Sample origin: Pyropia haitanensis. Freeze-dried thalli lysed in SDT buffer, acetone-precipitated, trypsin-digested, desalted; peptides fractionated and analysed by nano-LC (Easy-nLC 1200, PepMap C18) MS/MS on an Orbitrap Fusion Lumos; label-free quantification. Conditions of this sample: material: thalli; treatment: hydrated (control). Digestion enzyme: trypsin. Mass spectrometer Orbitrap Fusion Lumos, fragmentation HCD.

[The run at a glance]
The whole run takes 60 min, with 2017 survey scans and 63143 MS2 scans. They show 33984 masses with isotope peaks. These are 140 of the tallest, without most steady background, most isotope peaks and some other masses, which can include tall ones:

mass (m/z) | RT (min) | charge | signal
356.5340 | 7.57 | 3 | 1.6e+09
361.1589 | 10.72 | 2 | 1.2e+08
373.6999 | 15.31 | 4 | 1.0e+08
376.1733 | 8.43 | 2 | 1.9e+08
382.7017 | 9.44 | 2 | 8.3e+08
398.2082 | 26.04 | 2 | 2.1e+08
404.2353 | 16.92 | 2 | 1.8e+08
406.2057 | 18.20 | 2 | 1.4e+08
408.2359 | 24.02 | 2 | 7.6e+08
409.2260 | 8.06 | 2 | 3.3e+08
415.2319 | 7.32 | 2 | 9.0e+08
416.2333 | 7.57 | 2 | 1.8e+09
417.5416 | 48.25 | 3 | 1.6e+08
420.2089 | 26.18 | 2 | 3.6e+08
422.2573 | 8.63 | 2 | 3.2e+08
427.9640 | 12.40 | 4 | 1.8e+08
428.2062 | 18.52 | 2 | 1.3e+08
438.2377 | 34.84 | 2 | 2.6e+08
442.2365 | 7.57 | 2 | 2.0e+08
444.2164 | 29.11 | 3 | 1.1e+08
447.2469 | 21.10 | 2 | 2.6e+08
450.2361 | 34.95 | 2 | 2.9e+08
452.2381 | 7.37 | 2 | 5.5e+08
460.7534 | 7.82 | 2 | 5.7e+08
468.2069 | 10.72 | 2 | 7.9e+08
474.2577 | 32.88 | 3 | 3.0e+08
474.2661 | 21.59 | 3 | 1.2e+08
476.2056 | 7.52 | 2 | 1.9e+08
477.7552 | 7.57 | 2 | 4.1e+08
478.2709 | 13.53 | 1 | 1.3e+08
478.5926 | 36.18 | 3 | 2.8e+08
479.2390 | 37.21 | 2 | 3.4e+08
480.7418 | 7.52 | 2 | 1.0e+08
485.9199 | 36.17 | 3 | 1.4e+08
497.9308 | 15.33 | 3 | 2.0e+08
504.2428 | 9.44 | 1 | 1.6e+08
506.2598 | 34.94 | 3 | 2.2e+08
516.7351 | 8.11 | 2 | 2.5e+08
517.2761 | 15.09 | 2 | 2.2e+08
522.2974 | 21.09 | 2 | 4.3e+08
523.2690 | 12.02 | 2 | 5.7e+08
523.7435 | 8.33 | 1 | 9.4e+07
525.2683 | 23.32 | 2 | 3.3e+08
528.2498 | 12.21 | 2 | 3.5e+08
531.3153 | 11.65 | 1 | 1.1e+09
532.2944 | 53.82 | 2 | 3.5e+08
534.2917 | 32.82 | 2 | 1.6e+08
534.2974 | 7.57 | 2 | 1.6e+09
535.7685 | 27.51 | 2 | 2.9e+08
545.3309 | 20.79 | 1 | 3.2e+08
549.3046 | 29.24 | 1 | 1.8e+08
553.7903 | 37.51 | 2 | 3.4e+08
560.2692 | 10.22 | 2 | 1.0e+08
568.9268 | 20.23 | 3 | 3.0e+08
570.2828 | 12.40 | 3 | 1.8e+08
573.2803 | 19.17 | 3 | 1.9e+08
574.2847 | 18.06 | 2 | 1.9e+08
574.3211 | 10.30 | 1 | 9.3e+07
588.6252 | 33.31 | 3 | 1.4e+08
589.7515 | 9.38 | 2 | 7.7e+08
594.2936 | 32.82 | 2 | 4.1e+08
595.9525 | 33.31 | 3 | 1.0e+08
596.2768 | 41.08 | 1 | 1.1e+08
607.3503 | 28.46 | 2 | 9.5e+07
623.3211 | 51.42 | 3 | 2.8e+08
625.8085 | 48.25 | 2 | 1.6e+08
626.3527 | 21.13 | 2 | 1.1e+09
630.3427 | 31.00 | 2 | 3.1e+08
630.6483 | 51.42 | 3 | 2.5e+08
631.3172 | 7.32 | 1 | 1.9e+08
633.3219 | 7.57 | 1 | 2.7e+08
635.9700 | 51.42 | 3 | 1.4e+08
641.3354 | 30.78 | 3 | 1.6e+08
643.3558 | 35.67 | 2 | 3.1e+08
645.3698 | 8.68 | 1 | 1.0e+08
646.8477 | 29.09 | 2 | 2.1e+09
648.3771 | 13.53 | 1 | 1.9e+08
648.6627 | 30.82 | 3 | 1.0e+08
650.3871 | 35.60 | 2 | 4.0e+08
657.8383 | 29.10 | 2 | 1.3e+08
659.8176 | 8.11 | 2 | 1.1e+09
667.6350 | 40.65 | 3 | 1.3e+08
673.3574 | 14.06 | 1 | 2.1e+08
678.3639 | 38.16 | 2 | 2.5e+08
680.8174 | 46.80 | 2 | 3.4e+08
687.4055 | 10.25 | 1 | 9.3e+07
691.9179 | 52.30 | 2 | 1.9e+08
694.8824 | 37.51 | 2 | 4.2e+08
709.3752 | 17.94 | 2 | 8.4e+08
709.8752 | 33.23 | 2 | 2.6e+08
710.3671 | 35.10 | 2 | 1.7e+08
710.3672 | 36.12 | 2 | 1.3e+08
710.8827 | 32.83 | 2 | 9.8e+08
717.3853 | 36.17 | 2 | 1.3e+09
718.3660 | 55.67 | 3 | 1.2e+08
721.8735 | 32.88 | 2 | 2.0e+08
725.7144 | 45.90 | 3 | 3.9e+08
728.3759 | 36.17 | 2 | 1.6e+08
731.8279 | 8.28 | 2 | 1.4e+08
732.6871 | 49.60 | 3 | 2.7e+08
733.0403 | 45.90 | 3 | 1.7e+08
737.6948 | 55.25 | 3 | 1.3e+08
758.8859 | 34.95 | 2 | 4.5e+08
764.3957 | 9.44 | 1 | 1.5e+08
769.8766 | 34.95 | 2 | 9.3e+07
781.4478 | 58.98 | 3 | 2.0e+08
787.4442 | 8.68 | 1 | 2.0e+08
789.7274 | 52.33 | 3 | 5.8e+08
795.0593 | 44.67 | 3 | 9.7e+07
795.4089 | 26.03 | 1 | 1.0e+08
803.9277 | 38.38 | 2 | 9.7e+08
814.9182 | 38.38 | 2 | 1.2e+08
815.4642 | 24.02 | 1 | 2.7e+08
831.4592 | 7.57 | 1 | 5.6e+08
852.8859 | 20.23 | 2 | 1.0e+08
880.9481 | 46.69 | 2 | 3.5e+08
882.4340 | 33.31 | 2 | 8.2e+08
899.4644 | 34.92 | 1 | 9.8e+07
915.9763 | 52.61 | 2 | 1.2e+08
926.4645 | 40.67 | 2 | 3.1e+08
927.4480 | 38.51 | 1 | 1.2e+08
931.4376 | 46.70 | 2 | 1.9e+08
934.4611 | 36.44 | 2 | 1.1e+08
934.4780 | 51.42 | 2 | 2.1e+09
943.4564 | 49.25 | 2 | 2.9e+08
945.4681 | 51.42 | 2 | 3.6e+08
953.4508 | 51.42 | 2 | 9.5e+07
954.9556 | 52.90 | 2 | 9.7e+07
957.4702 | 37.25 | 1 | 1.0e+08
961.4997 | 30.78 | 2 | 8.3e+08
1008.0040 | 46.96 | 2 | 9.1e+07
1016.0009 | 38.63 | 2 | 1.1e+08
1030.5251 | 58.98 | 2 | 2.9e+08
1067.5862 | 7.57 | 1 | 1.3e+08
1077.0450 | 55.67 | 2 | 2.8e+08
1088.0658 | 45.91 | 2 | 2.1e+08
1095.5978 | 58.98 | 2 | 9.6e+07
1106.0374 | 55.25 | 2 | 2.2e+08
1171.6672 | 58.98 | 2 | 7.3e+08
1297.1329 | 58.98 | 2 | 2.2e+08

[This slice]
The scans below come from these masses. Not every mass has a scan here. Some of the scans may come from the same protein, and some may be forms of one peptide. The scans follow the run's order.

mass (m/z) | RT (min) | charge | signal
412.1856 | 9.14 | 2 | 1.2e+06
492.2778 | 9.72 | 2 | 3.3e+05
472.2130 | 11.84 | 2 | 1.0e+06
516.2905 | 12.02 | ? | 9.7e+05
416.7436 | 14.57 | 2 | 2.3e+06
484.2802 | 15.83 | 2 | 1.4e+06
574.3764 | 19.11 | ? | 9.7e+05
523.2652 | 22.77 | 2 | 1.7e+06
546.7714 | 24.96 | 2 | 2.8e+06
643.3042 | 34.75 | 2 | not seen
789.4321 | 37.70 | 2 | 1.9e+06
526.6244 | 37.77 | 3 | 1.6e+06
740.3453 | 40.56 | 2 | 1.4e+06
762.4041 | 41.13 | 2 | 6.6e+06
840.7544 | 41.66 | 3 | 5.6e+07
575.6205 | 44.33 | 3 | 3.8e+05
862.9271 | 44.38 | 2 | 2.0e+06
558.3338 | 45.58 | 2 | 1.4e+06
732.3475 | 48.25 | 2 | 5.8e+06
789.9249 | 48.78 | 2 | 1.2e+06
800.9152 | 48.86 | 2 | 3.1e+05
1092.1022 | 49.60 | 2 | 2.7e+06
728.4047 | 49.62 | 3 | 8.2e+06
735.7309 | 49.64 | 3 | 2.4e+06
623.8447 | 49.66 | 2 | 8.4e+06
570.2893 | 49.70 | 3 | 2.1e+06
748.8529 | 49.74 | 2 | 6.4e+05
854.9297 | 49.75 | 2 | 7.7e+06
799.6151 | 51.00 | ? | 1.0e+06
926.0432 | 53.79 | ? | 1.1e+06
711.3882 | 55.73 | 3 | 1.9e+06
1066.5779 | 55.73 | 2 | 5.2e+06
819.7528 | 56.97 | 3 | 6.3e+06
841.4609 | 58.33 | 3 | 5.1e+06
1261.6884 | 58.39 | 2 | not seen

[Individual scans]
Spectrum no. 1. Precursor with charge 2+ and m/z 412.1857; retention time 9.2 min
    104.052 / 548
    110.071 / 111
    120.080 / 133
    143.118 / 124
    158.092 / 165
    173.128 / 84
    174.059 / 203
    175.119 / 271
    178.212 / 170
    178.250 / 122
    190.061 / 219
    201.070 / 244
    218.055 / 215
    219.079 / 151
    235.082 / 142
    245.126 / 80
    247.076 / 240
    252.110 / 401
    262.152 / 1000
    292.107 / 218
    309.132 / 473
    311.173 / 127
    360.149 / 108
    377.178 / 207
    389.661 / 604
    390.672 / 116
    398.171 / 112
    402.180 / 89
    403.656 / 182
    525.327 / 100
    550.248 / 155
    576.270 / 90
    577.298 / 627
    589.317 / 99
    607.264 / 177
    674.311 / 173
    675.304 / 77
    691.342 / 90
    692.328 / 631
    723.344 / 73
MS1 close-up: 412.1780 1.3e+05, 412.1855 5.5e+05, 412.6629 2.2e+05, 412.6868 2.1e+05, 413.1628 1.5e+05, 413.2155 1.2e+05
Explained peaks:
m/z 175.119: y1
m/z 262.152: y2
m/z 377.178: y3
m/z 577.298: y5
m/z 692.328: y6
m/z 247.076: b2
m/z 158.092: y1-NH3
m/z 245.126: y2-NH3
m/z 360.149: y3-NH3
m/z 674.311: y6-H2O
m/z 675.304: y6-NH3
m/z 219.079: a2
m/z 104.052: immonium M
Top candidate: MDSIDSR [0.99]

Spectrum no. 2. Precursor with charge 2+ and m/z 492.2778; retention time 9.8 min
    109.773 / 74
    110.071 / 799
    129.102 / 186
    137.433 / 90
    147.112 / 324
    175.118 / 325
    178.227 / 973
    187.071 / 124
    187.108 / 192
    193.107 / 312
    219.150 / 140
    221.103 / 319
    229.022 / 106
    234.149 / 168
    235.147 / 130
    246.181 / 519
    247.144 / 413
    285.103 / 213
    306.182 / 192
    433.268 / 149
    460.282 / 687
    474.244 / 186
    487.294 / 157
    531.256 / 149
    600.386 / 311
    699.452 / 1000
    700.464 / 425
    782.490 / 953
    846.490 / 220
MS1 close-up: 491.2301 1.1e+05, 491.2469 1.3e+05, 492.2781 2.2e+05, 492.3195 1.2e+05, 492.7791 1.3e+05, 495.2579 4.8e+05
Explained peaks:
m/z 175.118: y1
m/z 487.294: y4
m/z 600.386: y5
m/z 699.452: y6
m/z 846.490: y7
m/z 285.103: b2
m/z 782.490: y7-CH4SO
m/z 221.103: b2-CH4SO
m/z 460.282: precursor-CH4SO++
m/z 110.071: immonium H
Top candidate: HM[+15.9949]VILAQR [0.99]

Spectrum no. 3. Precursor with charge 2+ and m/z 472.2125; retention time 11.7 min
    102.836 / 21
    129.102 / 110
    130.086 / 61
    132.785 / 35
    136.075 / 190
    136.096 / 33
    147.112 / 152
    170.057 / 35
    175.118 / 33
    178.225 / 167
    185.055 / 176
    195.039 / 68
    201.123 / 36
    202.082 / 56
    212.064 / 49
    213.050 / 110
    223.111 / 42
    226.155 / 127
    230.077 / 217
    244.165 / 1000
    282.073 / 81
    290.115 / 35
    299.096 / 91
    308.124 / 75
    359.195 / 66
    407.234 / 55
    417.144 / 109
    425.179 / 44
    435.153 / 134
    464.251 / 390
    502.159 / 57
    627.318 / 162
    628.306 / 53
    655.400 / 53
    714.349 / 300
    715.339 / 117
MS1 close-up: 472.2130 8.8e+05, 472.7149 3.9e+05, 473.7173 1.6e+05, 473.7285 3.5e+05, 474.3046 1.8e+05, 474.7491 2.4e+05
Explained peaks:
m/z 147.112: y1
m/z 244.165: y2
m/z 407.234: y3
m/z 464.251: y4
m/z 627.318: y5
m/z 714.349: y6
m/z 230.077: b2
m/z 129.102: y1-H2O
m/z 130.086: y1-NH3
m/z 226.155: y2-H2O
m/z 212.064: b2-H2O
m/z 213.050: b2-NH3
m/z 299.096: b3-H2O
m/z 202.082: a2
m/z 290.115: internal SYG-H2O
m/z 308.124: internal SYG
m/z 136.075: immonium Y
Top candidate: DNSYGYPK [0.99]

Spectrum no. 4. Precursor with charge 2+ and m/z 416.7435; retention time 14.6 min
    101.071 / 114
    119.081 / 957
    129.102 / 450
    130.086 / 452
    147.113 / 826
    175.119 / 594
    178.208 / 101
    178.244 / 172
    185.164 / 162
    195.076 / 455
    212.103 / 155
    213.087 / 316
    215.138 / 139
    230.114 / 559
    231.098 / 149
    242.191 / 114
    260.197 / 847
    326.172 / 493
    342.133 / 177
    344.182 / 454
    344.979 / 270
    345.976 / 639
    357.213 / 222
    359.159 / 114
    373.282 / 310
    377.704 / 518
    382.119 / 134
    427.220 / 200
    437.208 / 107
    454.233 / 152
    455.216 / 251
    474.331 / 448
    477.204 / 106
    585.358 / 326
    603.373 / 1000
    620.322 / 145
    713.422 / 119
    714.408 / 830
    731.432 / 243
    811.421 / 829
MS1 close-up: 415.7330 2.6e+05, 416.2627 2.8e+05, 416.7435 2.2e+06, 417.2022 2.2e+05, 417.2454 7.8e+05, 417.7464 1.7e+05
Explained peaks:
m/z 147.113: y1
m/z 260.197: y2
m/z 373.282: y3
m/z 474.331: y4
m/z 603.373: y5
m/z 731.432: y6
m/z 230.114: b2
m/z 359.159: b3
m/z 129.102: y1-H2O
m/z 130.086: y1-NH3
m/z 585.358: y5-H2O
m/z 713.422: y6-H2O
m/z 714.408: y6-NH3
m/z 357.213: y6-H2O++
m/z 212.103: b2-H2O
m/z 213.087: b2-NH3
m/z 342.133: b3-NH3
m/z 215.138: internal TL
m/z 231.098: internal ET
m/z 326.172: internal ETL-H2O
m/z 344.182: internal ETL
m/z 101.071: immonium Q
Top candidate: TQETLLK [0.99]

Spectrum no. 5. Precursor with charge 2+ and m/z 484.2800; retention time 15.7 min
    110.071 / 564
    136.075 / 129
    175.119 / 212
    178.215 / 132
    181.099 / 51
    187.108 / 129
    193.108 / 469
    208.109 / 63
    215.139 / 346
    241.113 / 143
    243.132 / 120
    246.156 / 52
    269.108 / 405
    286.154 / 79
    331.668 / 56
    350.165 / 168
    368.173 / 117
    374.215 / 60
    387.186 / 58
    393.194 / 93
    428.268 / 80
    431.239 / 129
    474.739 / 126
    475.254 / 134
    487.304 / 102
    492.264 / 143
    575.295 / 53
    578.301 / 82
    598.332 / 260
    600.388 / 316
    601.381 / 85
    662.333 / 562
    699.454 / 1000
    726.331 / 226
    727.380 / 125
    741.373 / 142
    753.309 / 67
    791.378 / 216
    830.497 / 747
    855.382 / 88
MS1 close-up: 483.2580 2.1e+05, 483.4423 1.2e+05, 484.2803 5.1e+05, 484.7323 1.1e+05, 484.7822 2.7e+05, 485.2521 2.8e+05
Relative to scan 2, this peptide measures about 16.00 Da lighter. The peaks in common include scan 2's y1, y4, y5 and y6. Moved by the same mass: scan 2's b2 to 269.108, y7 to 830.497.
Explained peaks:
m/z 175.119: y1
m/z 374.215: y3
m/z 487.304: y4
m/z 600.388: y5
m/z 699.454: y6
m/z 830.497: y7
m/z 269.108: b2
m/z 368.173: b3
m/z 286.154: y2-NH3
m/z 350.165: b3-H2O
m/z 241.113: a2
m/z 110.071: immonium H
Top candidate: HMVILAQR [0.99]

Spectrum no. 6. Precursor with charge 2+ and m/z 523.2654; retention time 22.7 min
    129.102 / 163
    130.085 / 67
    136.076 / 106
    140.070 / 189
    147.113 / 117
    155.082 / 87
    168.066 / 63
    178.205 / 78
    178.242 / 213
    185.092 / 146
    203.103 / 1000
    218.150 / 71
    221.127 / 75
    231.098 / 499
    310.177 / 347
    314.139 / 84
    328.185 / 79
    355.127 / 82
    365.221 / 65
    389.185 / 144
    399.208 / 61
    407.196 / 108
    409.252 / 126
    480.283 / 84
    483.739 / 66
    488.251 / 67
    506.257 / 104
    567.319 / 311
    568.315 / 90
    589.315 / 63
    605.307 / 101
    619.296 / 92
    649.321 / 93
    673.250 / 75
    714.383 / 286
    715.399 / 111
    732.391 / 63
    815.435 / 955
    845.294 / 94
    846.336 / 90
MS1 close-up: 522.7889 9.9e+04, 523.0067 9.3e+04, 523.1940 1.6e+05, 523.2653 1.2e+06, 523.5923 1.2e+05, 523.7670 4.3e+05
Explained peaks:
m/z 147.113: y1
m/z 310.177: y2
m/z 409.252: y3
m/z 480.283: y4
m/z 567.319: y5
m/z 714.383: y6
m/z 815.435: y7
m/z 231.098: b2
m/z 129.102: y1-H2O
m/z 130.085: y1-NH3
m/z 399.208: y7-H2O++
m/z 314.139: b3-H2O
m/z 203.103: a2
m/z 407.196: internal TFSA
m/z 136.076: immonium Y
Top candidate: TETFSAVYK [0.99]

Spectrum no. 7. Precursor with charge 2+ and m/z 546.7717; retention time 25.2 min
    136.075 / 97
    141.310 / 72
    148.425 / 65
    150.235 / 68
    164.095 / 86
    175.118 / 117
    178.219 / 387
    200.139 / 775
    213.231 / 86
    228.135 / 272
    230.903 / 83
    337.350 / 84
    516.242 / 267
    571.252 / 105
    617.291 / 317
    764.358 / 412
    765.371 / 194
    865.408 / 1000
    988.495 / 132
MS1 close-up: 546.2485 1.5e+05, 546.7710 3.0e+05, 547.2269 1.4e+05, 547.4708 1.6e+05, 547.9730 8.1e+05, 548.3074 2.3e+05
Explained peaks:
m/z 175.118: y1
m/z 516.242: y4
m/z 617.291: y5
m/z 764.358: y6
m/z 865.408: y7
m/z 228.135: b2
m/z 200.139: a2
Top candidate: NLTFTPEDR [0.99]

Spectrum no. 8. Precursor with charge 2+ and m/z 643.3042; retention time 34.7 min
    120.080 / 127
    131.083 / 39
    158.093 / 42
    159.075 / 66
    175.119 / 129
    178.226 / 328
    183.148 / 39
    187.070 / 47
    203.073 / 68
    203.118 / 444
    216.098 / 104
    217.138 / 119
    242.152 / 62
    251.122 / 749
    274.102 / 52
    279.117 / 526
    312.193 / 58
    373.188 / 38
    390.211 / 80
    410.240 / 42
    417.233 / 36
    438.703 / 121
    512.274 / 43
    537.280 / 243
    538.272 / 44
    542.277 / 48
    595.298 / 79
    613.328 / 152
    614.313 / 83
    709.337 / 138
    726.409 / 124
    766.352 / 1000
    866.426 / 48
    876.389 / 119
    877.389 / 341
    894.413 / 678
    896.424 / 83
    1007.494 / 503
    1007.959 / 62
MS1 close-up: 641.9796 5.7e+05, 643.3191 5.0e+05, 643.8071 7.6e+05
Explained peaks:
m/z 175.119: y1
m/z 390.211: y3
m/z 537.280: y4
m/z 766.352: y7
m/z 894.413: y8
m/z 1007.494: y9
m/z 279.117: b2
m/z 158.093: y1-NH3
m/z 373.188: y3-NH3
m/z 877.389: y8-NH3
m/z 438.703: y8-H2O++
m/z 251.122: a2
m/z 216.098: internal TN
m/z 242.152: internal IQ
m/z 120.080: immonium F
Top candidate: FMIQGGDFTNR [0.99]

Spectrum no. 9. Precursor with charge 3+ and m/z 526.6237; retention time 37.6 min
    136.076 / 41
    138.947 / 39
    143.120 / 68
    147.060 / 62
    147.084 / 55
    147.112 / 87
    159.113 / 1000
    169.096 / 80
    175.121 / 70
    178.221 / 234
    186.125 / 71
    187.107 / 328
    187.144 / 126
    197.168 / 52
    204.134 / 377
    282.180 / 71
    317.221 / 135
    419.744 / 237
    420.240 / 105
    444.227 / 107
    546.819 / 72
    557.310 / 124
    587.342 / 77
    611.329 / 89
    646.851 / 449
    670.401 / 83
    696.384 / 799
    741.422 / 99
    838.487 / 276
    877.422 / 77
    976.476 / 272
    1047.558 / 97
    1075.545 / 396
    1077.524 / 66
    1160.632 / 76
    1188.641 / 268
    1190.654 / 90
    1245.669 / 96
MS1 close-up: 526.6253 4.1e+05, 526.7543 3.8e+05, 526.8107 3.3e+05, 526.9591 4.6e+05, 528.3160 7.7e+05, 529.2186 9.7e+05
Explained peaks:
m/z 147.112: y1
m/z 204.134: y2
m/z 317.221: y3
m/z 159.113: y3++
m/z 611.329: y10++
m/z 646.851: y11++
m/z 696.384: y12++
m/z 187.107: b2
m/z 186.125: y2-H2O
m/z 169.096: b2-H2O
m/z 136.076: immonium Y
Top candidate: SVVAELRDEYVIGK [0.90]

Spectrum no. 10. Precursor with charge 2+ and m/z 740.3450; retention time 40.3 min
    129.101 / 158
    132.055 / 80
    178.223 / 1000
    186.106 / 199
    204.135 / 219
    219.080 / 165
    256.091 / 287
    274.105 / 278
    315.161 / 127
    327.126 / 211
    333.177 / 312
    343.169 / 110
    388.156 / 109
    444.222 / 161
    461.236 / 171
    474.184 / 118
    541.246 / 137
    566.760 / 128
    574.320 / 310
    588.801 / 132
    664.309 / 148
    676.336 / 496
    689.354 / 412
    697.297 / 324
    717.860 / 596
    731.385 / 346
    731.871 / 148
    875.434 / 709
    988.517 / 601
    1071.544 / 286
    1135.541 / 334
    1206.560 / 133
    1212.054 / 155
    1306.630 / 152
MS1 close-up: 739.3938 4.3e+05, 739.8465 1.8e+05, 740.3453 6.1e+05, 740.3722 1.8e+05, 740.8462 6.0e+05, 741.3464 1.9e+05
Explained peaks:
m/z 204.135: y2
m/z 333.177: y3
m/z 461.236: y4
m/z 574.320: y5
m/z 689.354: y6
m/z 875.434: y7
m/z 988.517: y8
m/z 1135.541: y9
m/z 1206.560: y10
m/z 274.105: b3
m/z 129.101: y1-H2O
m/z 315.161: y3-H2O
m/z 1071.544: y9-CH4SO
m/z 256.091: b3-H2O
m/z 327.126: b4-H2O
m/z 219.080: internal AM[+15.9949]
Top candidate: DGTAM[+15.9949]LWDLQEGK [0.99]

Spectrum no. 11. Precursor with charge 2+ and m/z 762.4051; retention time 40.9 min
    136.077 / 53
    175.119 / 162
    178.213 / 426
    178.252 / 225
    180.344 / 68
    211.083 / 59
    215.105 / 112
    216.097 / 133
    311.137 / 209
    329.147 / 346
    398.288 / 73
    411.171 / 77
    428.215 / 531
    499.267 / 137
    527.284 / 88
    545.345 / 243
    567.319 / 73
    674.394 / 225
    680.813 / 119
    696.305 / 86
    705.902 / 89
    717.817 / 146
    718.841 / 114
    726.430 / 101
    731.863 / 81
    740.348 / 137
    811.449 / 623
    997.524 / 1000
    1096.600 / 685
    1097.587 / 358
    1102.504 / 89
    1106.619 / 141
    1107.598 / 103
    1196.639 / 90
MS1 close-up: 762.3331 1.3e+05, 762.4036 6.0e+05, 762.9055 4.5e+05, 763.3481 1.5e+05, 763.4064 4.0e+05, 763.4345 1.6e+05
Explained peaks:
m/z 175.119: y1
m/z 545.345: y5
m/z 674.394: y6
m/z 811.449: y7
m/z 997.524: y8
m/z 499.267: y8++
m/z 1096.600: y9
m/z 215.105: b2
m/z 329.147: b3
m/z 428.215: b4
m/z 527.284: b5
m/z 311.137: b3-H2O
m/z 216.097: internal TN
Top candidate: [+42.0106]-ATNVVWHEGLVTR [0.99]

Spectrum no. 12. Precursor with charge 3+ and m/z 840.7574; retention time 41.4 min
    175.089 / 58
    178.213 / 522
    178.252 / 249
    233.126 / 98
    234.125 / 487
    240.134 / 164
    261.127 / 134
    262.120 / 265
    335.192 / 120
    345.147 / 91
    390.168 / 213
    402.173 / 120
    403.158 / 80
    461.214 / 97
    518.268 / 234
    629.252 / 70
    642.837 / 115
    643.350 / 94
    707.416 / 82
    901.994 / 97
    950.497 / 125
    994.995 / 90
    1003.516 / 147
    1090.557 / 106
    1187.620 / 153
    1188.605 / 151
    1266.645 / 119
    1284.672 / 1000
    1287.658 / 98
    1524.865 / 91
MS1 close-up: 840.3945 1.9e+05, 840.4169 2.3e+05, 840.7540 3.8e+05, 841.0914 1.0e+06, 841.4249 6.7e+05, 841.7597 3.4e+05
Explained peaks:
m/z 335.192: y3
m/z 1003.516: y9
m/z 1090.557: y10
m/z 1187.620: y11
m/z 1284.672: y12
m/z 642.837: y12++
m/z 262.120: b2
m/z 1266.645: y12-H2O
m/z 402.173: b4-H2O
m/z 403.158: b4-NH3
m/z 234.125: a2
m/z 390.168: internal PYE
Top candidate: NFTGIDAPYEKPPSPEITLDTSK [0.90]

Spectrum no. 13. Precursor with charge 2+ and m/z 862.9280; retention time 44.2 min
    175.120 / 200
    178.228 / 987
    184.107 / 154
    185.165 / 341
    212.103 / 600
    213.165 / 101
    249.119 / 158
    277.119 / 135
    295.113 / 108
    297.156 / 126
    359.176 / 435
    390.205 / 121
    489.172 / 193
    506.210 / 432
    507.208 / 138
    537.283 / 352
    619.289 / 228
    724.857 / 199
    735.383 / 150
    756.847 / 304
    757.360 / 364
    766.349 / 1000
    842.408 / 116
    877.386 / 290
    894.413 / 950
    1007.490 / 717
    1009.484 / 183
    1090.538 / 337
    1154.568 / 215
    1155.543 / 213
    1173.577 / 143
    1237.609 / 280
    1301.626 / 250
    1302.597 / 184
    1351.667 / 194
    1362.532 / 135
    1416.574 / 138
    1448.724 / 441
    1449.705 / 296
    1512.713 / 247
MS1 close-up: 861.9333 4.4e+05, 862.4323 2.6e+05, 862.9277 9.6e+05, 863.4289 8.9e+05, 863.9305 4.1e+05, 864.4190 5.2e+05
Compared with scan 8, the neutral mass is about 439.25 Da heavier. Shared peaks include scan 8's y1, y3, y4, y7, y8 and y9.
Explained peaks:
m/z 175.120: y1
m/z 390.205: y3
m/z 537.283: y4
m/z 766.349: y7
m/z 894.413: y8
m/z 1007.490: y9
m/z 1512.713: y13
m/z 756.847: y13++
m/z 877.386: y8-NH3
m/z 185.165: a2
m/z 506.210: internal PNFM[+15.9949]
m/z 619.289: internal PNFM[+15.9949]I
Top candidate: VIPNFM[+15.9949]IQGGDFTNR [0.99]

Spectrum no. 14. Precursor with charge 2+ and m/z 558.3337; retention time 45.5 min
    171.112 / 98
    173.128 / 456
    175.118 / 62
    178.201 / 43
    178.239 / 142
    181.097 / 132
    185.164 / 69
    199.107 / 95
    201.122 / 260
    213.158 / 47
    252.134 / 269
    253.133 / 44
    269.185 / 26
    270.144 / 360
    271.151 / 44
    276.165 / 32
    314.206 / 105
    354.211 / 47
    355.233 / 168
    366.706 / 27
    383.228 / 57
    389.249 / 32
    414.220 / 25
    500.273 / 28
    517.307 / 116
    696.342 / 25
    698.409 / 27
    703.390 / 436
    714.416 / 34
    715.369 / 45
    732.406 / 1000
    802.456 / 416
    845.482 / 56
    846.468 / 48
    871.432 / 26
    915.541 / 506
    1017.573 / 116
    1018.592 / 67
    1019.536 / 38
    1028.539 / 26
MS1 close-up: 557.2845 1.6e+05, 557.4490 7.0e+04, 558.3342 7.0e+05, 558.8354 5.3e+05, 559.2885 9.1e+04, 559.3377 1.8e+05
Explained peaks:
m/z 175.118: y1
m/z 276.165: y2
m/z 389.249: y3
m/z 517.307: y4
m/z 703.390: y5
m/z 802.456: y6
m/z 915.541: y7
m/z 201.122: b2
m/z 314.206: b3
m/z 173.128: a2
m/z 185.164: internal VI-CO
m/z 213.158: internal VI
Top candidate: TVIVWQLTR [0.99]

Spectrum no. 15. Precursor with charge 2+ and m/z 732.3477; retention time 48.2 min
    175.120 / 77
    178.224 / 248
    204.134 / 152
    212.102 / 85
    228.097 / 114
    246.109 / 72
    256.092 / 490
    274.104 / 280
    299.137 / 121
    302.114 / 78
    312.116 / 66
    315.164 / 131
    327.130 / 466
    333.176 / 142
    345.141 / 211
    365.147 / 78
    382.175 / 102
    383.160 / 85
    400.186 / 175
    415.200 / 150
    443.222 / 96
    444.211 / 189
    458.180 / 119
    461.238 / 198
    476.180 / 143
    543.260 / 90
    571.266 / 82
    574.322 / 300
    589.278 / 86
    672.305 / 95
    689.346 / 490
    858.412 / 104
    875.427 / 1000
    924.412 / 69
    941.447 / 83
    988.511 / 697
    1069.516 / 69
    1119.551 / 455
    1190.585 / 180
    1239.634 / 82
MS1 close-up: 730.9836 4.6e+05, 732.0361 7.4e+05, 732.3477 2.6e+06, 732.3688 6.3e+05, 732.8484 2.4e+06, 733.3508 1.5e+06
Compared with scan 10, this peptide measures about 15.99 Da lighter. The peaks in common include that scan's b3, y2, y3, y4, y5, y6, y7 and y8. Shifted by that mass: that scan's y9 to 1119.551, y10 to 1190.585.
Explained peaks:
m/z 204.134: y2
m/z 333.176: y3
m/z 461.238: y4
m/z 574.322: y5
m/z 689.346: y6
m/z 875.427: y7
m/z 988.511: y8
m/z 1119.551: y9
m/z 1190.585: y10
m/z 274.104: b3
m/z 345.141: b4
m/z 476.180: b5
m/z 315.164: y3-H2O
m/z 443.222: y4-H2O
m/z 444.211: y4-NH3
m/z 256.092: b3-H2O
m/z 327.130: b4-H2O
m/z 246.109: a3
m/z 302.114: internal WD
m/z 415.200: internal LWD
m/z 543.260: internal WDLQ
Top candidate: DGTAMLWDLQEGK [0.99]

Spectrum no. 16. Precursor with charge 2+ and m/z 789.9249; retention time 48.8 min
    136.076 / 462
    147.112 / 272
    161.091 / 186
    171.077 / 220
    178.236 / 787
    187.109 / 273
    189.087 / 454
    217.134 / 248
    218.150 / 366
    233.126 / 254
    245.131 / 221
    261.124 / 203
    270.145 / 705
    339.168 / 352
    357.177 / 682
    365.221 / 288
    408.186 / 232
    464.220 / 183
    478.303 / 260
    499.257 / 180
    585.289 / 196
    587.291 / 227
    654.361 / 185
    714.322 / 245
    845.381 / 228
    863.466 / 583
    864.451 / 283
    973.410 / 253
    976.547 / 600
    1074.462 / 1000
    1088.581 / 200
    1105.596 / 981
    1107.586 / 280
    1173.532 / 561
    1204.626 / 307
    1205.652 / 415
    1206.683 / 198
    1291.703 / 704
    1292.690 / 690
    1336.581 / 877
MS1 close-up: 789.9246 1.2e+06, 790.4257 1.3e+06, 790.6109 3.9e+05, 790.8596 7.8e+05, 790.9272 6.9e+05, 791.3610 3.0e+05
Explained peaks:
m/z 147.112: y1
m/z 218.150: y2
m/z 365.221: y3
m/z 478.303: y4
m/z 863.466: y7
m/z 976.547: y8
m/z 1105.596: y9
m/z 1291.703: y11
m/z 189.087: b2
m/z 1088.581: y9-NH3
m/z 171.077: b2-H2O
m/z 270.145: b3-H2O
m/z 357.177: b4-H2O
m/z 585.289: b6-H2O
m/z 161.091: a2
m/z 187.109: internal VS
Top candidate: STVSVELEQQLFAK [0.99]

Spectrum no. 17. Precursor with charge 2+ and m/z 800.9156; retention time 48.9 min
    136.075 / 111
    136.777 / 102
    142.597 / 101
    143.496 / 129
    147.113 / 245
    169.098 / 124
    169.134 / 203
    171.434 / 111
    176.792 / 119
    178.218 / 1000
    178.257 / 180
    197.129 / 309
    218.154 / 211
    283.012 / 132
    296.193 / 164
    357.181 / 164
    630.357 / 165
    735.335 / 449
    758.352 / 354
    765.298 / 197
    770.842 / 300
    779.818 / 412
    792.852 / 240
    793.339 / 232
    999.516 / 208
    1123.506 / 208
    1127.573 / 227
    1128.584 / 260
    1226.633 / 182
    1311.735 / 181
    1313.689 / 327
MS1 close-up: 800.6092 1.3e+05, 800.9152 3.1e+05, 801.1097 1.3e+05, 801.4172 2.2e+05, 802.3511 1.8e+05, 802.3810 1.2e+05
Explained peaks:
m/z 147.113: y1
m/z 218.154: y2
m/z 1127.573: y9
m/z 1226.633: y10
m/z 1313.689: y11
m/z 1123.506: b10
m/z 357.181: b4-H2O
m/z 1128.584: y9 M+1
Top candidate: STVSVELEQQLFAK with a sodium ion in place of a proton (+21.982 Da); the site is not settled [0.40]

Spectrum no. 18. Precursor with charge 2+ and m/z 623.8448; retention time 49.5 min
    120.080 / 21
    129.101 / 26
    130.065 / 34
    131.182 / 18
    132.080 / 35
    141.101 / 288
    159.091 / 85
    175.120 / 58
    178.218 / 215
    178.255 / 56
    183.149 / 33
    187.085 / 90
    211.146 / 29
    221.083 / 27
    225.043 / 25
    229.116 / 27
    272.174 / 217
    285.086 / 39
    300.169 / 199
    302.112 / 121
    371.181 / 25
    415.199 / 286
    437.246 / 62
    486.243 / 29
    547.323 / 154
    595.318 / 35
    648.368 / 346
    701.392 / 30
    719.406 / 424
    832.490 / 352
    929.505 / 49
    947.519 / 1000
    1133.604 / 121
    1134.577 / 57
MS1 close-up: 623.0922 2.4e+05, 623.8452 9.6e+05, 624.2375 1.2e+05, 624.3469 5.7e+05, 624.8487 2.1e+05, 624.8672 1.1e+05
Explained peaks:
m/z 175.120: y1
m/z 547.323: y5
m/z 648.368: y6
m/z 719.406: y7
m/z 832.490: y8
m/z 947.519: y9
m/z 1133.604: y10
m/z 300.169: b2
m/z 415.199: b3
m/z 701.392: y7-H2O
m/z 929.505: y9-H2O
m/z 272.174: a2
m/z 302.112: internal WD
m/z 159.091: immonium W
Top candidate: LWDLATGLTTR [0.99]

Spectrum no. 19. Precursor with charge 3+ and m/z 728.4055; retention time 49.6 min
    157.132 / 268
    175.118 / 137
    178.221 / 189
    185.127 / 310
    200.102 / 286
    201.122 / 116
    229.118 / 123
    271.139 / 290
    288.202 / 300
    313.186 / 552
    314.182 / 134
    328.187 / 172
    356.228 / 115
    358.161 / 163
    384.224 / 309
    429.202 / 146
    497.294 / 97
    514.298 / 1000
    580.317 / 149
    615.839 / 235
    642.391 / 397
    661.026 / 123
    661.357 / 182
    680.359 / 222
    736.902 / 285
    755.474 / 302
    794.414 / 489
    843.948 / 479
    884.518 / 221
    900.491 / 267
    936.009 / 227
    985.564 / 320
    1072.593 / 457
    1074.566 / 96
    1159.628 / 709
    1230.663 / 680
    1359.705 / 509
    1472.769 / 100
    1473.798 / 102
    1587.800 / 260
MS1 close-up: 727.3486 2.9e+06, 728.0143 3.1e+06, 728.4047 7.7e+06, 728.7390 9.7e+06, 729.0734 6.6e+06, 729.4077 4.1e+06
Explained peaks:
m/z 175.118: y1
m/z 288.202: y2
m/z 514.298: y4
m/z 642.391: y5
m/z 755.474: y6
m/z 884.518: y7
m/z 985.564: y8
m/z 1072.593: y9
m/z 1159.628: y10
m/z 580.317: y10++
m/z 1230.663: y11
m/z 615.839: y11++
m/z 1359.705: y12
m/z 680.359: y12++
m/z 736.902: y13++
m/z 1587.800: y14
m/z 794.414: y14++
m/z 843.948: y15++
m/z 900.491: y16++
m/z 936.009: y17++
m/z 185.127: b2
m/z 313.186: b3
m/z 384.224: b4
m/z 157.132: a2
m/z 356.228: a4
m/z 200.102: internal AQ
m/z 201.122: internal DL-CO
m/z 229.118: internal DL
m/z 271.139: internal AQA
m/z 328.187: internal LVD
m/z 358.161: internal DLE
Top candidate: IAQALVDLEASSTELKPELR [0.99]

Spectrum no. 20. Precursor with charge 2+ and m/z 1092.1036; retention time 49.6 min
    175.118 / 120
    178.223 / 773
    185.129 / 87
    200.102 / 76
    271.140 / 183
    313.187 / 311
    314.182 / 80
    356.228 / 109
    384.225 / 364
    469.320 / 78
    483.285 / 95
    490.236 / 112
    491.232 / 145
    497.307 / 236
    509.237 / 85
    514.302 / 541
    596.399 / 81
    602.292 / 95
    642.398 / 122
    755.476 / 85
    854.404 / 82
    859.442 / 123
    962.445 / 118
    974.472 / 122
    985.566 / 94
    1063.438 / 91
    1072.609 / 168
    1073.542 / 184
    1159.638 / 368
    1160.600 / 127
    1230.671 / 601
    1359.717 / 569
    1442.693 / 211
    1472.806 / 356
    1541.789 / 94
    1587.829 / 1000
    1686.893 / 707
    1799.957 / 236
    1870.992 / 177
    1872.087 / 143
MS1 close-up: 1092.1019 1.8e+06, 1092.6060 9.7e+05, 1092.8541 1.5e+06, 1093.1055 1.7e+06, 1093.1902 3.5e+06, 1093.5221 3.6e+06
Same neutral mass as scan 19, at another charge and at about the same time. Recurring here: that scan's y5, y6, y8, y9, y10, y11, y12 and y14.
Explained peaks:
m/z 175.118: y1
m/z 514.302: y4
m/z 642.398: y5
m/z 755.476: y6
m/z 985.566: y8
m/z 1072.609: y9
m/z 1159.638: y10
m/z 1230.671: y11
m/z 1359.717: y12
m/z 1472.806: y13
m/z 1587.829: y14
m/z 1686.893: y15
m/z 1799.957: y16
m/z 1870.992: y17
m/z 185.129: b2
m/z 313.187: b3
m/z 384.225: b4
m/z 497.307: b5
m/z 1541.789: b15
m/z 356.228: a4
m/z 200.102: internal AQ
m/z 271.140: internal AQA
Top candidate: IAQALVDLEASSTELKPELR [0.99]

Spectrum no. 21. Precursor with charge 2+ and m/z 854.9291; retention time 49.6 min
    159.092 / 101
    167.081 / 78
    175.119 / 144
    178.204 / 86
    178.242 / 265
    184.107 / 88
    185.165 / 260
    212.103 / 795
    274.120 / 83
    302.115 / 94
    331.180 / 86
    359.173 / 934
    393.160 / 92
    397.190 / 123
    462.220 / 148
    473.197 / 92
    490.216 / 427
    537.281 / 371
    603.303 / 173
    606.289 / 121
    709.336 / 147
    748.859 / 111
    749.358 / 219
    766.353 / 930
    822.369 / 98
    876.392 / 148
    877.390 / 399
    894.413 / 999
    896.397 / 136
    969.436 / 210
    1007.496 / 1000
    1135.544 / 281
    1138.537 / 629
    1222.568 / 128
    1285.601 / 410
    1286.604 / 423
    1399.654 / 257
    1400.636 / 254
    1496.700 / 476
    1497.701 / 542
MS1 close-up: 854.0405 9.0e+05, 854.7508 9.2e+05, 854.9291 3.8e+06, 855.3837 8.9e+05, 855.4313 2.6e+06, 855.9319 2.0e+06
Relative to scan 13, the neutral mass is about 16.00 Da lighter. The peaks in common include that scan's y1, y4, y7, y8 and y9. Moved by the same mass, divided by the ion's charge: that scan's y13 to 1496.700, y13++ to 748.859.
Explained peaks:
m/z 175.119: y1
m/z 537.281: y4
m/z 709.336: y6
m/z 766.353: y7
m/z 894.413: y8
m/z 1007.496: y9
m/z 1138.537: y10
m/z 1285.601: y11
m/z 1399.654: y12
m/z 1496.700: y13
m/z 748.859: y13++
m/z 876.392: y8-H2O
m/z 877.390: y8-NH3
m/z 185.165: a2
m/z 184.107: internal PN-CO
m/z 212.103: internal PN
m/z 359.173: internal PNF
m/z 393.160: internal NFM
m/z 490.216: internal PNFM
m/z 603.303: internal PNFMI
m/z 1286.604: y11 M+1
m/z 1497.701: y13 M+1
Top candidate: VIPNFMIQGGDFTNR [0.99]

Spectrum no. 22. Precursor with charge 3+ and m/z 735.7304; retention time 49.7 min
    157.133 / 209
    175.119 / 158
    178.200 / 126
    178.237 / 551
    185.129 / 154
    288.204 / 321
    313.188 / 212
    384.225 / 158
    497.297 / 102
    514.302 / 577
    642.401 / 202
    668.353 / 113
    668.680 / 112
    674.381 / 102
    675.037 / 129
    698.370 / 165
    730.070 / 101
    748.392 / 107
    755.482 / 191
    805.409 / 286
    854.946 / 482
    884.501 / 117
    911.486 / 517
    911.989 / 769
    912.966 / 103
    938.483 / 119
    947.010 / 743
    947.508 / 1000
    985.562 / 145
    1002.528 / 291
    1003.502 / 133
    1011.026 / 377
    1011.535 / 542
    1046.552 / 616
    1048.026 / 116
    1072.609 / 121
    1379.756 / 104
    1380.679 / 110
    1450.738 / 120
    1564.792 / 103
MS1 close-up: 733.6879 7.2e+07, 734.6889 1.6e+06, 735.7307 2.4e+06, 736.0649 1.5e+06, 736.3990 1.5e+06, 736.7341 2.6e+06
Against scan 19, this peptide measures about 21.97 Da heavier. Recurring here: scan 19's b4, y1, y2, y4, y5, y6, y8 and y9. Moved by the same mass, divided by the ion's charge: scan 19's y14++ to 805.409, y15++ to 854.946, y16++ to 911.486, y17++ to 947.010.
Explained peaks:
m/z 175.119: y1
m/z 288.204: y2
m/z 514.302: y4
m/z 642.401: y5
m/z 755.482: y6
m/z 985.562: y8
m/z 1072.609: y9
m/z 805.409: y14++
m/z 854.946: y15++
m/z 911.486: y16++
m/z 947.010: y17++
m/z 1011.026: y18++
m/z 185.129: b2
m/z 313.188: b3
m/z 384.225: b4
m/z 1046.552: b10
m/z 938.483: y17-NH3++
m/z 1002.528: y18-NH3++
m/z 157.133: a2
m/z 911.989: y16++ M+1
m/z 947.508: y17++ M+1
m/z 1011.535: y18++ M+1
Top candidate: IAQALVDLEASSTELKPELR plus a sodium ion in place of a proton (+21.982 Da), site not determined [0.90]

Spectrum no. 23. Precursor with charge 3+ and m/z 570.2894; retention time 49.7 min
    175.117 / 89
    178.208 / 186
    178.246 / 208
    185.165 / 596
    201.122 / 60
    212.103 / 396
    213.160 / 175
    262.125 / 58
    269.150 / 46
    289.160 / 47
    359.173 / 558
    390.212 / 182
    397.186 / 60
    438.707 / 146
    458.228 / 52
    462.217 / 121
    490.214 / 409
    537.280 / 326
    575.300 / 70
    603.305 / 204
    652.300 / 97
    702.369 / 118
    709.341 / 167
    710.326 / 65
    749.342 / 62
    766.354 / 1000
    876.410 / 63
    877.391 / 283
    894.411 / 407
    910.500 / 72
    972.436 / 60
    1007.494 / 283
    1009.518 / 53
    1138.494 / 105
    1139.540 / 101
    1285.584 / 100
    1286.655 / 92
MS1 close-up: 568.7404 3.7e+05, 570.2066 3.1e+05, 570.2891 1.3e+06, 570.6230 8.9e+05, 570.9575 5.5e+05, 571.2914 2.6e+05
Same neutral mass as scan 21, at another charge and at about the same time. The peaks in common include scan 21's y1, y4, y7, y8, y9 and y11.
Explained peaks:
m/z 175.117: y1
m/z 289.160: y2
m/z 390.212: y3
m/z 537.280: y4
m/z 652.300: y5
m/z 766.354: y7
m/z 894.411: y8
m/z 1007.494: y9
m/z 1285.584: y11
m/z 213.160: b2
m/z 702.369: b6
m/z 876.410: y8-H2O
m/z 877.391: y8-NH3
m/z 438.707: y8-H2O++
m/z 185.165: a2
m/z 212.103: internal PN
m/z 359.173: internal PNF
m/z 490.214: internal PNFM
Top candidate: VIPNFMIQGGDFTNR [0.99]

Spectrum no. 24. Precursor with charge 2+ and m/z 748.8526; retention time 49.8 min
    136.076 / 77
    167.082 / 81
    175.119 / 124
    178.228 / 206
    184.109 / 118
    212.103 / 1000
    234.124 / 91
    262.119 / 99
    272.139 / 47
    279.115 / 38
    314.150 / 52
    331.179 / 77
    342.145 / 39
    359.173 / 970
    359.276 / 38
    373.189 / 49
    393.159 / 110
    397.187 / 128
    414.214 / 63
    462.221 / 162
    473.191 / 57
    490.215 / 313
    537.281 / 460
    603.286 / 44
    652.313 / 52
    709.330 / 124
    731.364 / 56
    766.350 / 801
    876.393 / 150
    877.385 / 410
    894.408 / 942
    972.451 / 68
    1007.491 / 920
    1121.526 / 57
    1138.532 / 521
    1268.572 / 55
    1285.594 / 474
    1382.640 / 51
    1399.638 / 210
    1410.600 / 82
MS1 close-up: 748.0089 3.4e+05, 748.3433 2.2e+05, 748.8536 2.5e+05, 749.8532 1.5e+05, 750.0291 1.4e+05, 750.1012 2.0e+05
Against scan 8, this peptide measures about 211.10 Da heavier. Recurring here: that scan's y1, y4, y7, y8 and y9. Shifted by that mass: scan 8's b2 to 490.215 (b4 here).
Explained peaks:
m/z 175.119: y1
m/z 537.281: y4
m/z 652.313: y5
m/z 709.330: y6
m/z 766.350: y7
m/z 894.408: y8
m/z 1007.491: y9
m/z 1138.532: y10
m/z 1285.594: y11
m/z 1399.638: y12
m/z 212.103: b2
m/z 359.173: b3
m/z 490.215: b4
m/z 603.286: b5
m/z 731.364: b6
m/z 272.139: y2-NH3
m/z 373.189: y3-NH3
m/z 876.393: y8-H2O
m/z 877.385: y8-NH3
m/z 1121.526: y10-NH3
m/z 1268.572: y11-NH3
m/z 1382.640: y12-NH3
m/z 342.145: b3-NH3
m/z 473.191: b4-NH3
m/z 184.109: a2
m/z 331.179: a3
m/z 462.221: a4
m/z 234.124: internal NF-CO
m/z 262.119: internal NF
m/z 279.115: internal FM
m/z 393.159: internal NFM
Top candidate: PNFMIQGGDFTNR [0.99]

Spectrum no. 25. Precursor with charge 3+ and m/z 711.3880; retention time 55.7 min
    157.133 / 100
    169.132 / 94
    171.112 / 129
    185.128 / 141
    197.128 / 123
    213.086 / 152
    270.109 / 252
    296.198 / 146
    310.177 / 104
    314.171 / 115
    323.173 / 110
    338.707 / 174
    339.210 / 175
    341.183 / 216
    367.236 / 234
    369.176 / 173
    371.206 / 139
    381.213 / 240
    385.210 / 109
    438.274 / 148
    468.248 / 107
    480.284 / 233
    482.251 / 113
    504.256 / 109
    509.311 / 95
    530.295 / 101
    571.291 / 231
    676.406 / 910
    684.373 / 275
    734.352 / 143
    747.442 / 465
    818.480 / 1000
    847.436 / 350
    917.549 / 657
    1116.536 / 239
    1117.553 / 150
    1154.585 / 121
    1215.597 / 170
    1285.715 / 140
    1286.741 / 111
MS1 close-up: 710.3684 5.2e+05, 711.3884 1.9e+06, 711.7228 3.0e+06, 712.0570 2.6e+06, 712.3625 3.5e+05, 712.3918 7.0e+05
Explained peaks:
m/z 310.177: y2
m/z 381.213: y3
m/z 480.284: y4
m/z 676.406: y6
m/z 338.707: y6++
m/z 747.442: y7
m/z 818.480: y8
m/z 917.549: y9
m/z 1285.715: y13
m/z 185.128: b2
m/z 314.171: b3
m/z 385.210: b4
m/z 571.291: b5
m/z 684.373: b6
m/z 847.436: b7
m/z 1116.536: b10
m/z 1215.597: b11
m/z 157.133: a2
m/z 169.132: internal PV-CO
m/z 171.112: internal VA
m/z 197.128: internal PV
m/z 213.086: internal PD
m/z 270.109: internal PDG
m/z 296.198: internal PVV
m/z 367.236: internal APVV
m/z 369.176: internal PDGV
m/z 371.206: internal AWL
m/z 468.248: internal PDGVV
m/z 530.295: internal PVVAY
Top candidate: LAEAWLYPDGVVAAPVVAYK [0.99]

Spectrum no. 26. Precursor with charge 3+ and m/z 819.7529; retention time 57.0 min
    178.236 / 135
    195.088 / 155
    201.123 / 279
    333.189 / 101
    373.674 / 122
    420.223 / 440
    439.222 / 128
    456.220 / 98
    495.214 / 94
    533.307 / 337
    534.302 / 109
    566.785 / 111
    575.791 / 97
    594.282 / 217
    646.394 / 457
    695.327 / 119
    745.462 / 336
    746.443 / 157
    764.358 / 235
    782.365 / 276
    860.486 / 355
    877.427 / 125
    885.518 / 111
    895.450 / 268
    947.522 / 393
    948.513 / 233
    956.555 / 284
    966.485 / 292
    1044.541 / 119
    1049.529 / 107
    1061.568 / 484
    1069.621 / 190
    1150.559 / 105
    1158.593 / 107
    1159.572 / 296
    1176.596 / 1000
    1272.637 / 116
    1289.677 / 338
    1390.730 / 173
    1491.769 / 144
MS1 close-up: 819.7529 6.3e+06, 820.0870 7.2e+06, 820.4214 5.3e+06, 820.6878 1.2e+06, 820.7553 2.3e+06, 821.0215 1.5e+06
Explained peaks:
m/z 333.189: y3
m/z 420.223: y4
m/z 533.307: y5
m/z 646.394: y6
m/z 745.462: y7
m/z 860.486: y8
m/z 947.522: y9
m/z 1061.568: y10
m/z 1176.596: y11
m/z 1289.677: y12
m/z 1390.730: y13
m/z 1491.769: y14
m/z 195.088: b2
m/z 495.214: b5
m/z 594.282: b6
m/z 695.327: b7
m/z 782.365: b8
m/z 895.450: b9
m/z 966.485: b10
m/z 1044.541: y10-NH3
m/z 1158.593: y11-H2O
m/z 1159.572: y11-NH3
m/z 1272.637: y12-NH3
m/z 764.358: b8-H2O
m/z 877.427: b9-H2O
m/z 439.222: b9-H2O++
m/z 1049.529: b11-H2O
m/z 1150.559: b12-H2O
m/z 575.791: b12-H2O++
m/z 201.123: internal VT
Top candidate: GHGGWVTSLATTLDNSDVLLSASR [0.99]

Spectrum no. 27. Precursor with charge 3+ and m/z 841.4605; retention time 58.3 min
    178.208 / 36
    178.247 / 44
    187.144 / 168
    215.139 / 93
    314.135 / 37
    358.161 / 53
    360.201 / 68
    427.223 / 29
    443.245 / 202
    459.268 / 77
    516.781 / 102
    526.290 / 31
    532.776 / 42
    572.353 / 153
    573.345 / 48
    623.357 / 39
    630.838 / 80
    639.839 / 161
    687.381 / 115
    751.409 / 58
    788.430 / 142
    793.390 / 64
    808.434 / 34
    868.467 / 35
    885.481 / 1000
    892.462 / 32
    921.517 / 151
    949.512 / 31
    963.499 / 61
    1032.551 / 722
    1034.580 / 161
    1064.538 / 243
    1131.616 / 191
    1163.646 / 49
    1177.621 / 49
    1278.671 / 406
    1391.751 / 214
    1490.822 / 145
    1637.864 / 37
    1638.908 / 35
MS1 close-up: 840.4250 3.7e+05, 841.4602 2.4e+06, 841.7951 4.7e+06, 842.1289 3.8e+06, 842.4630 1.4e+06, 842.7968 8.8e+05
Explained peaks:
m/z 360.201: y3
m/z 459.268: y4
m/z 572.353: y5
m/z 687.381: y6
m/z 788.430: y7
m/z 885.481: y8
m/z 443.245: y8++
m/z 1032.551: y9
m/z 516.781: y9++
m/z 1131.616: y10
m/z 215.139: b2
m/z 623.357: b6
m/z 751.409: b7
m/z 808.434: b8
m/z 921.517: b9
m/z 1163.646: b11
m/z 1278.671: b12
m/z 639.839: b12++
m/z 1391.751: b13
m/z 1490.822: b14
m/z 630.838: b12-H2O++
m/z 187.144: a2
m/z 314.135: internal PTD
m/z 358.161: internal LED
m/z 526.290: internal PTDIV
Top candidate: TLTAVHQGLLEDLVFPTDIVGQR [0.99]

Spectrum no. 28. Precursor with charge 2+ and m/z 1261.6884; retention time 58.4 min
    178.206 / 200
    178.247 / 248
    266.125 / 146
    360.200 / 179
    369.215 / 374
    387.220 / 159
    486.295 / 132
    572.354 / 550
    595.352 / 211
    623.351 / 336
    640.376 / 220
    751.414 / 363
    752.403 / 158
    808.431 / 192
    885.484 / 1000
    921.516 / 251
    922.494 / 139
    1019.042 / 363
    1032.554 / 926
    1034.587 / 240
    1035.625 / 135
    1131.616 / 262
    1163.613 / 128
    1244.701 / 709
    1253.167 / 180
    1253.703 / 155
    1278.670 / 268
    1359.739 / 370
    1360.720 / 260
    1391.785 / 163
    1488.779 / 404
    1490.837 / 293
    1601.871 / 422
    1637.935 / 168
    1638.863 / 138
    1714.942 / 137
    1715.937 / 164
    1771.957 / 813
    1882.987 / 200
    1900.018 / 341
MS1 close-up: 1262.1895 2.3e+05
The same neutral mass as scan 27, in a different charge state and at about the same time. Shared peaks include that scan's b9, b12, b14, y3, y5, y8, y9 and y10.
Explained peaks:
m/z 360.200: y3
m/z 572.354: y5
m/z 885.484: y8
m/z 1032.554: y9
m/z 1131.616: y10
m/z 1244.701: y11
m/z 1359.739: y12
m/z 1488.779: y13
m/z 1601.871: y14
m/z 1714.942: y15
m/z 1771.957: y16
m/z 1900.018: y17
m/z 1019.042: y18++
m/z 387.220: b4
m/z 486.295: b5
m/z 623.351: b6
m/z 751.414: b7
m/z 808.431: b8
m/z 921.516: b9
m/z 1034.587: b10
m/z 1278.670: b12
m/z 1490.837: b14
m/z 1882.987: y17-NH3
m/z 369.215: b4-H2O
m/z 1253.167: precursor-NH3++
m/z 266.125: internal HQ
m/z 1715.937: y15 M+1
Top candidate: TLTAVHQGLLEDLVFPTDIVGQR [0.99]

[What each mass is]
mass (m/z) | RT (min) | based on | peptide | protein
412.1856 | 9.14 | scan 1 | MDSIDSR | rpl23
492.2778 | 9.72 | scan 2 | HM[+15.9949]VILAQR | Uncharacterized protein (A0ACC3BVF8)
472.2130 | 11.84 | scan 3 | DNSYGYPK | Uncharacterized protein (A0ACC3BLG3)
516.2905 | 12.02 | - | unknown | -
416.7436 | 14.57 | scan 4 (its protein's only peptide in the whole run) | TQETLLK | Uncharacterized protein (A0ACC3BQT0) (rests on one peptide)
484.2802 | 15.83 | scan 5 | HMVILAQR | Uncharacterized protein (A0ACC3BVF8)
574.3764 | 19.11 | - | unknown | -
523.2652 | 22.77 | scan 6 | TETFSAVYK | Uncharacterized protein (A0ACC3BVF8)
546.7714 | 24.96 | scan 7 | NLTFTPEDR | Uncharacterized protein (A0ACC3CKA9)
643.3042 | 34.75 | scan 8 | FMIQGGDFTNR | Uncharacterized protein (A0ACC3BUU5)
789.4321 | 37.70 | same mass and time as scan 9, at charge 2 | SVVAELRDEYVIGK | Uncharacterized protein (A0ACC3BLG3)
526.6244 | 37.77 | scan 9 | SVVAELRDEYVIGK | Uncharacterized protein (A0ACC3BLG3)
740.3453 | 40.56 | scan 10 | DGTAM[+15.9949]LWDLQEGK | Uncharacterized protein (A0ACC3BLG3)
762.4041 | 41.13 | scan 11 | [+42.0106]-ATNVVWHEGLVTR | Uncharacterized protein (A0ACC3CKA9)
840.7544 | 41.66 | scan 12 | NFTGIDAPYEKPPSPEITLDTSK | Uncharacterized protein (A0ACC3CKA9)
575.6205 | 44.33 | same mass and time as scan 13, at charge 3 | VIPNFM[+15.9949]IQGGDFTNR | Uncharacterized protein (A0ACC3BUU5)
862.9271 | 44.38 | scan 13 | VIPNFM[+15.9949]IQGGDFTNR | Uncharacterized protein (A0ACC3BUU5)
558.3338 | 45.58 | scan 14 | TVIVWQLTR | Uncharacterized protein (A0ACC3BLG3)
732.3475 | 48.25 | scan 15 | DGTAMLWDLQEGK | Uncharacterized protein (A0ACC3BLG3)
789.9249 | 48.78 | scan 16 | STVSVELEQQLFAK | Uncharacterized protein (A0ACC3CKA9)
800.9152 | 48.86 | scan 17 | STVSVELEQQLFAK with a sodium ion in place of a proton (+21.982 Da); the site is not settled (only a guess) | Uncharacterized protein (A0ACC3CKA9), if the peptide is right
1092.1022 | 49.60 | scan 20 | IAQALVDLEASSTELKPELR | Uncharacterized protein (A0ACC3BVF8)
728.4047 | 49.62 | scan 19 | IAQALVDLEASSTELKPELR | Uncharacterized protein (A0ACC3BVF8)
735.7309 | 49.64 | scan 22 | IAQALVDLEASSTELKPELR and a sodium ion in place of a proton (+21.982 Da), position not fixed by the fragments | Uncharacterized protein (A0ACC3BVF8)
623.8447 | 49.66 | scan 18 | LWDLATGLTTR | Uncharacterized protein (A0ACC3BLG3)
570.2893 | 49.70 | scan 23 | VIPNFMIQGGDFTNR | Uncharacterized protein (A0ACC3BUU5)
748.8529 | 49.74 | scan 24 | PNFMIQGGDFTNR | Uncharacterized protein (A0ACC3BUU5)
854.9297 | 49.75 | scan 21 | VIPNFMIQGGDFTNR | Uncharacterized protein (A0ACC3BUU5)
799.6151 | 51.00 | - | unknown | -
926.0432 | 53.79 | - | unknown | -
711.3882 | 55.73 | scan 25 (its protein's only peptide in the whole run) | LAEAWLYPDGVVAAPVVAYK | Uncharacterized protein (A0ACC3BU75) (rests on one peptide)
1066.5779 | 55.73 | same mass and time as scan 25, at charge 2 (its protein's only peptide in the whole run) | LAEAWLYPDGVVAAPVVAYK | Uncharacterized protein (A0ACC3BU75) (rests on one peptide)
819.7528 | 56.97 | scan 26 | GHGGWVTSLATTLDNSDVLLSASR | Uncharacterized protein (A0ACC3BLG3)
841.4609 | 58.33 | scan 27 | TLTAVHQGLLEDLVFPTDIVGQR | Uncharacterized protein (A0ACC3BVF8)
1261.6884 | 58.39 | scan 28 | TLTAVHQGLLEDLVFPTDIVGQR | Uncharacterized protein (A0ACC3BVF8)

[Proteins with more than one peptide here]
- Scans 2, 5, 6, 19, 20, 22, 27 and 28: 4 peptides of Uncharacterized protein (I4F81_004305, A0ACC3BVF8, Pyropia yezoensis). These scans cover residues 23-42, 92-99, 121-143 and 170-178 of its 227 residues.
- Scans 3, 9, 10, 14, 15, 18 and 26: 6 peptides of Uncharacterized protein (I4F81_001190, A0ACC3BLG3, Pyropia yezoensis). These scans cover residues 13-36, 39-47, 51-58, 91-101, 215-227 and 267-280 of its 343 residues.
- Scans 7, 11, 12 and 16: 4 peptides of Uncharacterized protein (I4F81_012889, A0ACC3CKA9, Pyropia yezoensis). These scans cover residues 2-14, 39-52, 71-79 and 157-179 of its 233 residues. Scan 17 may belong here too.
- Scans 8, 13, 21, 23 and 24: 3 peptides of Uncharacterized protein (I4F81_004233, A0ACC3BUU5, Pyropia yezoensis). These scans cover residues 106-120 of its 215 residues.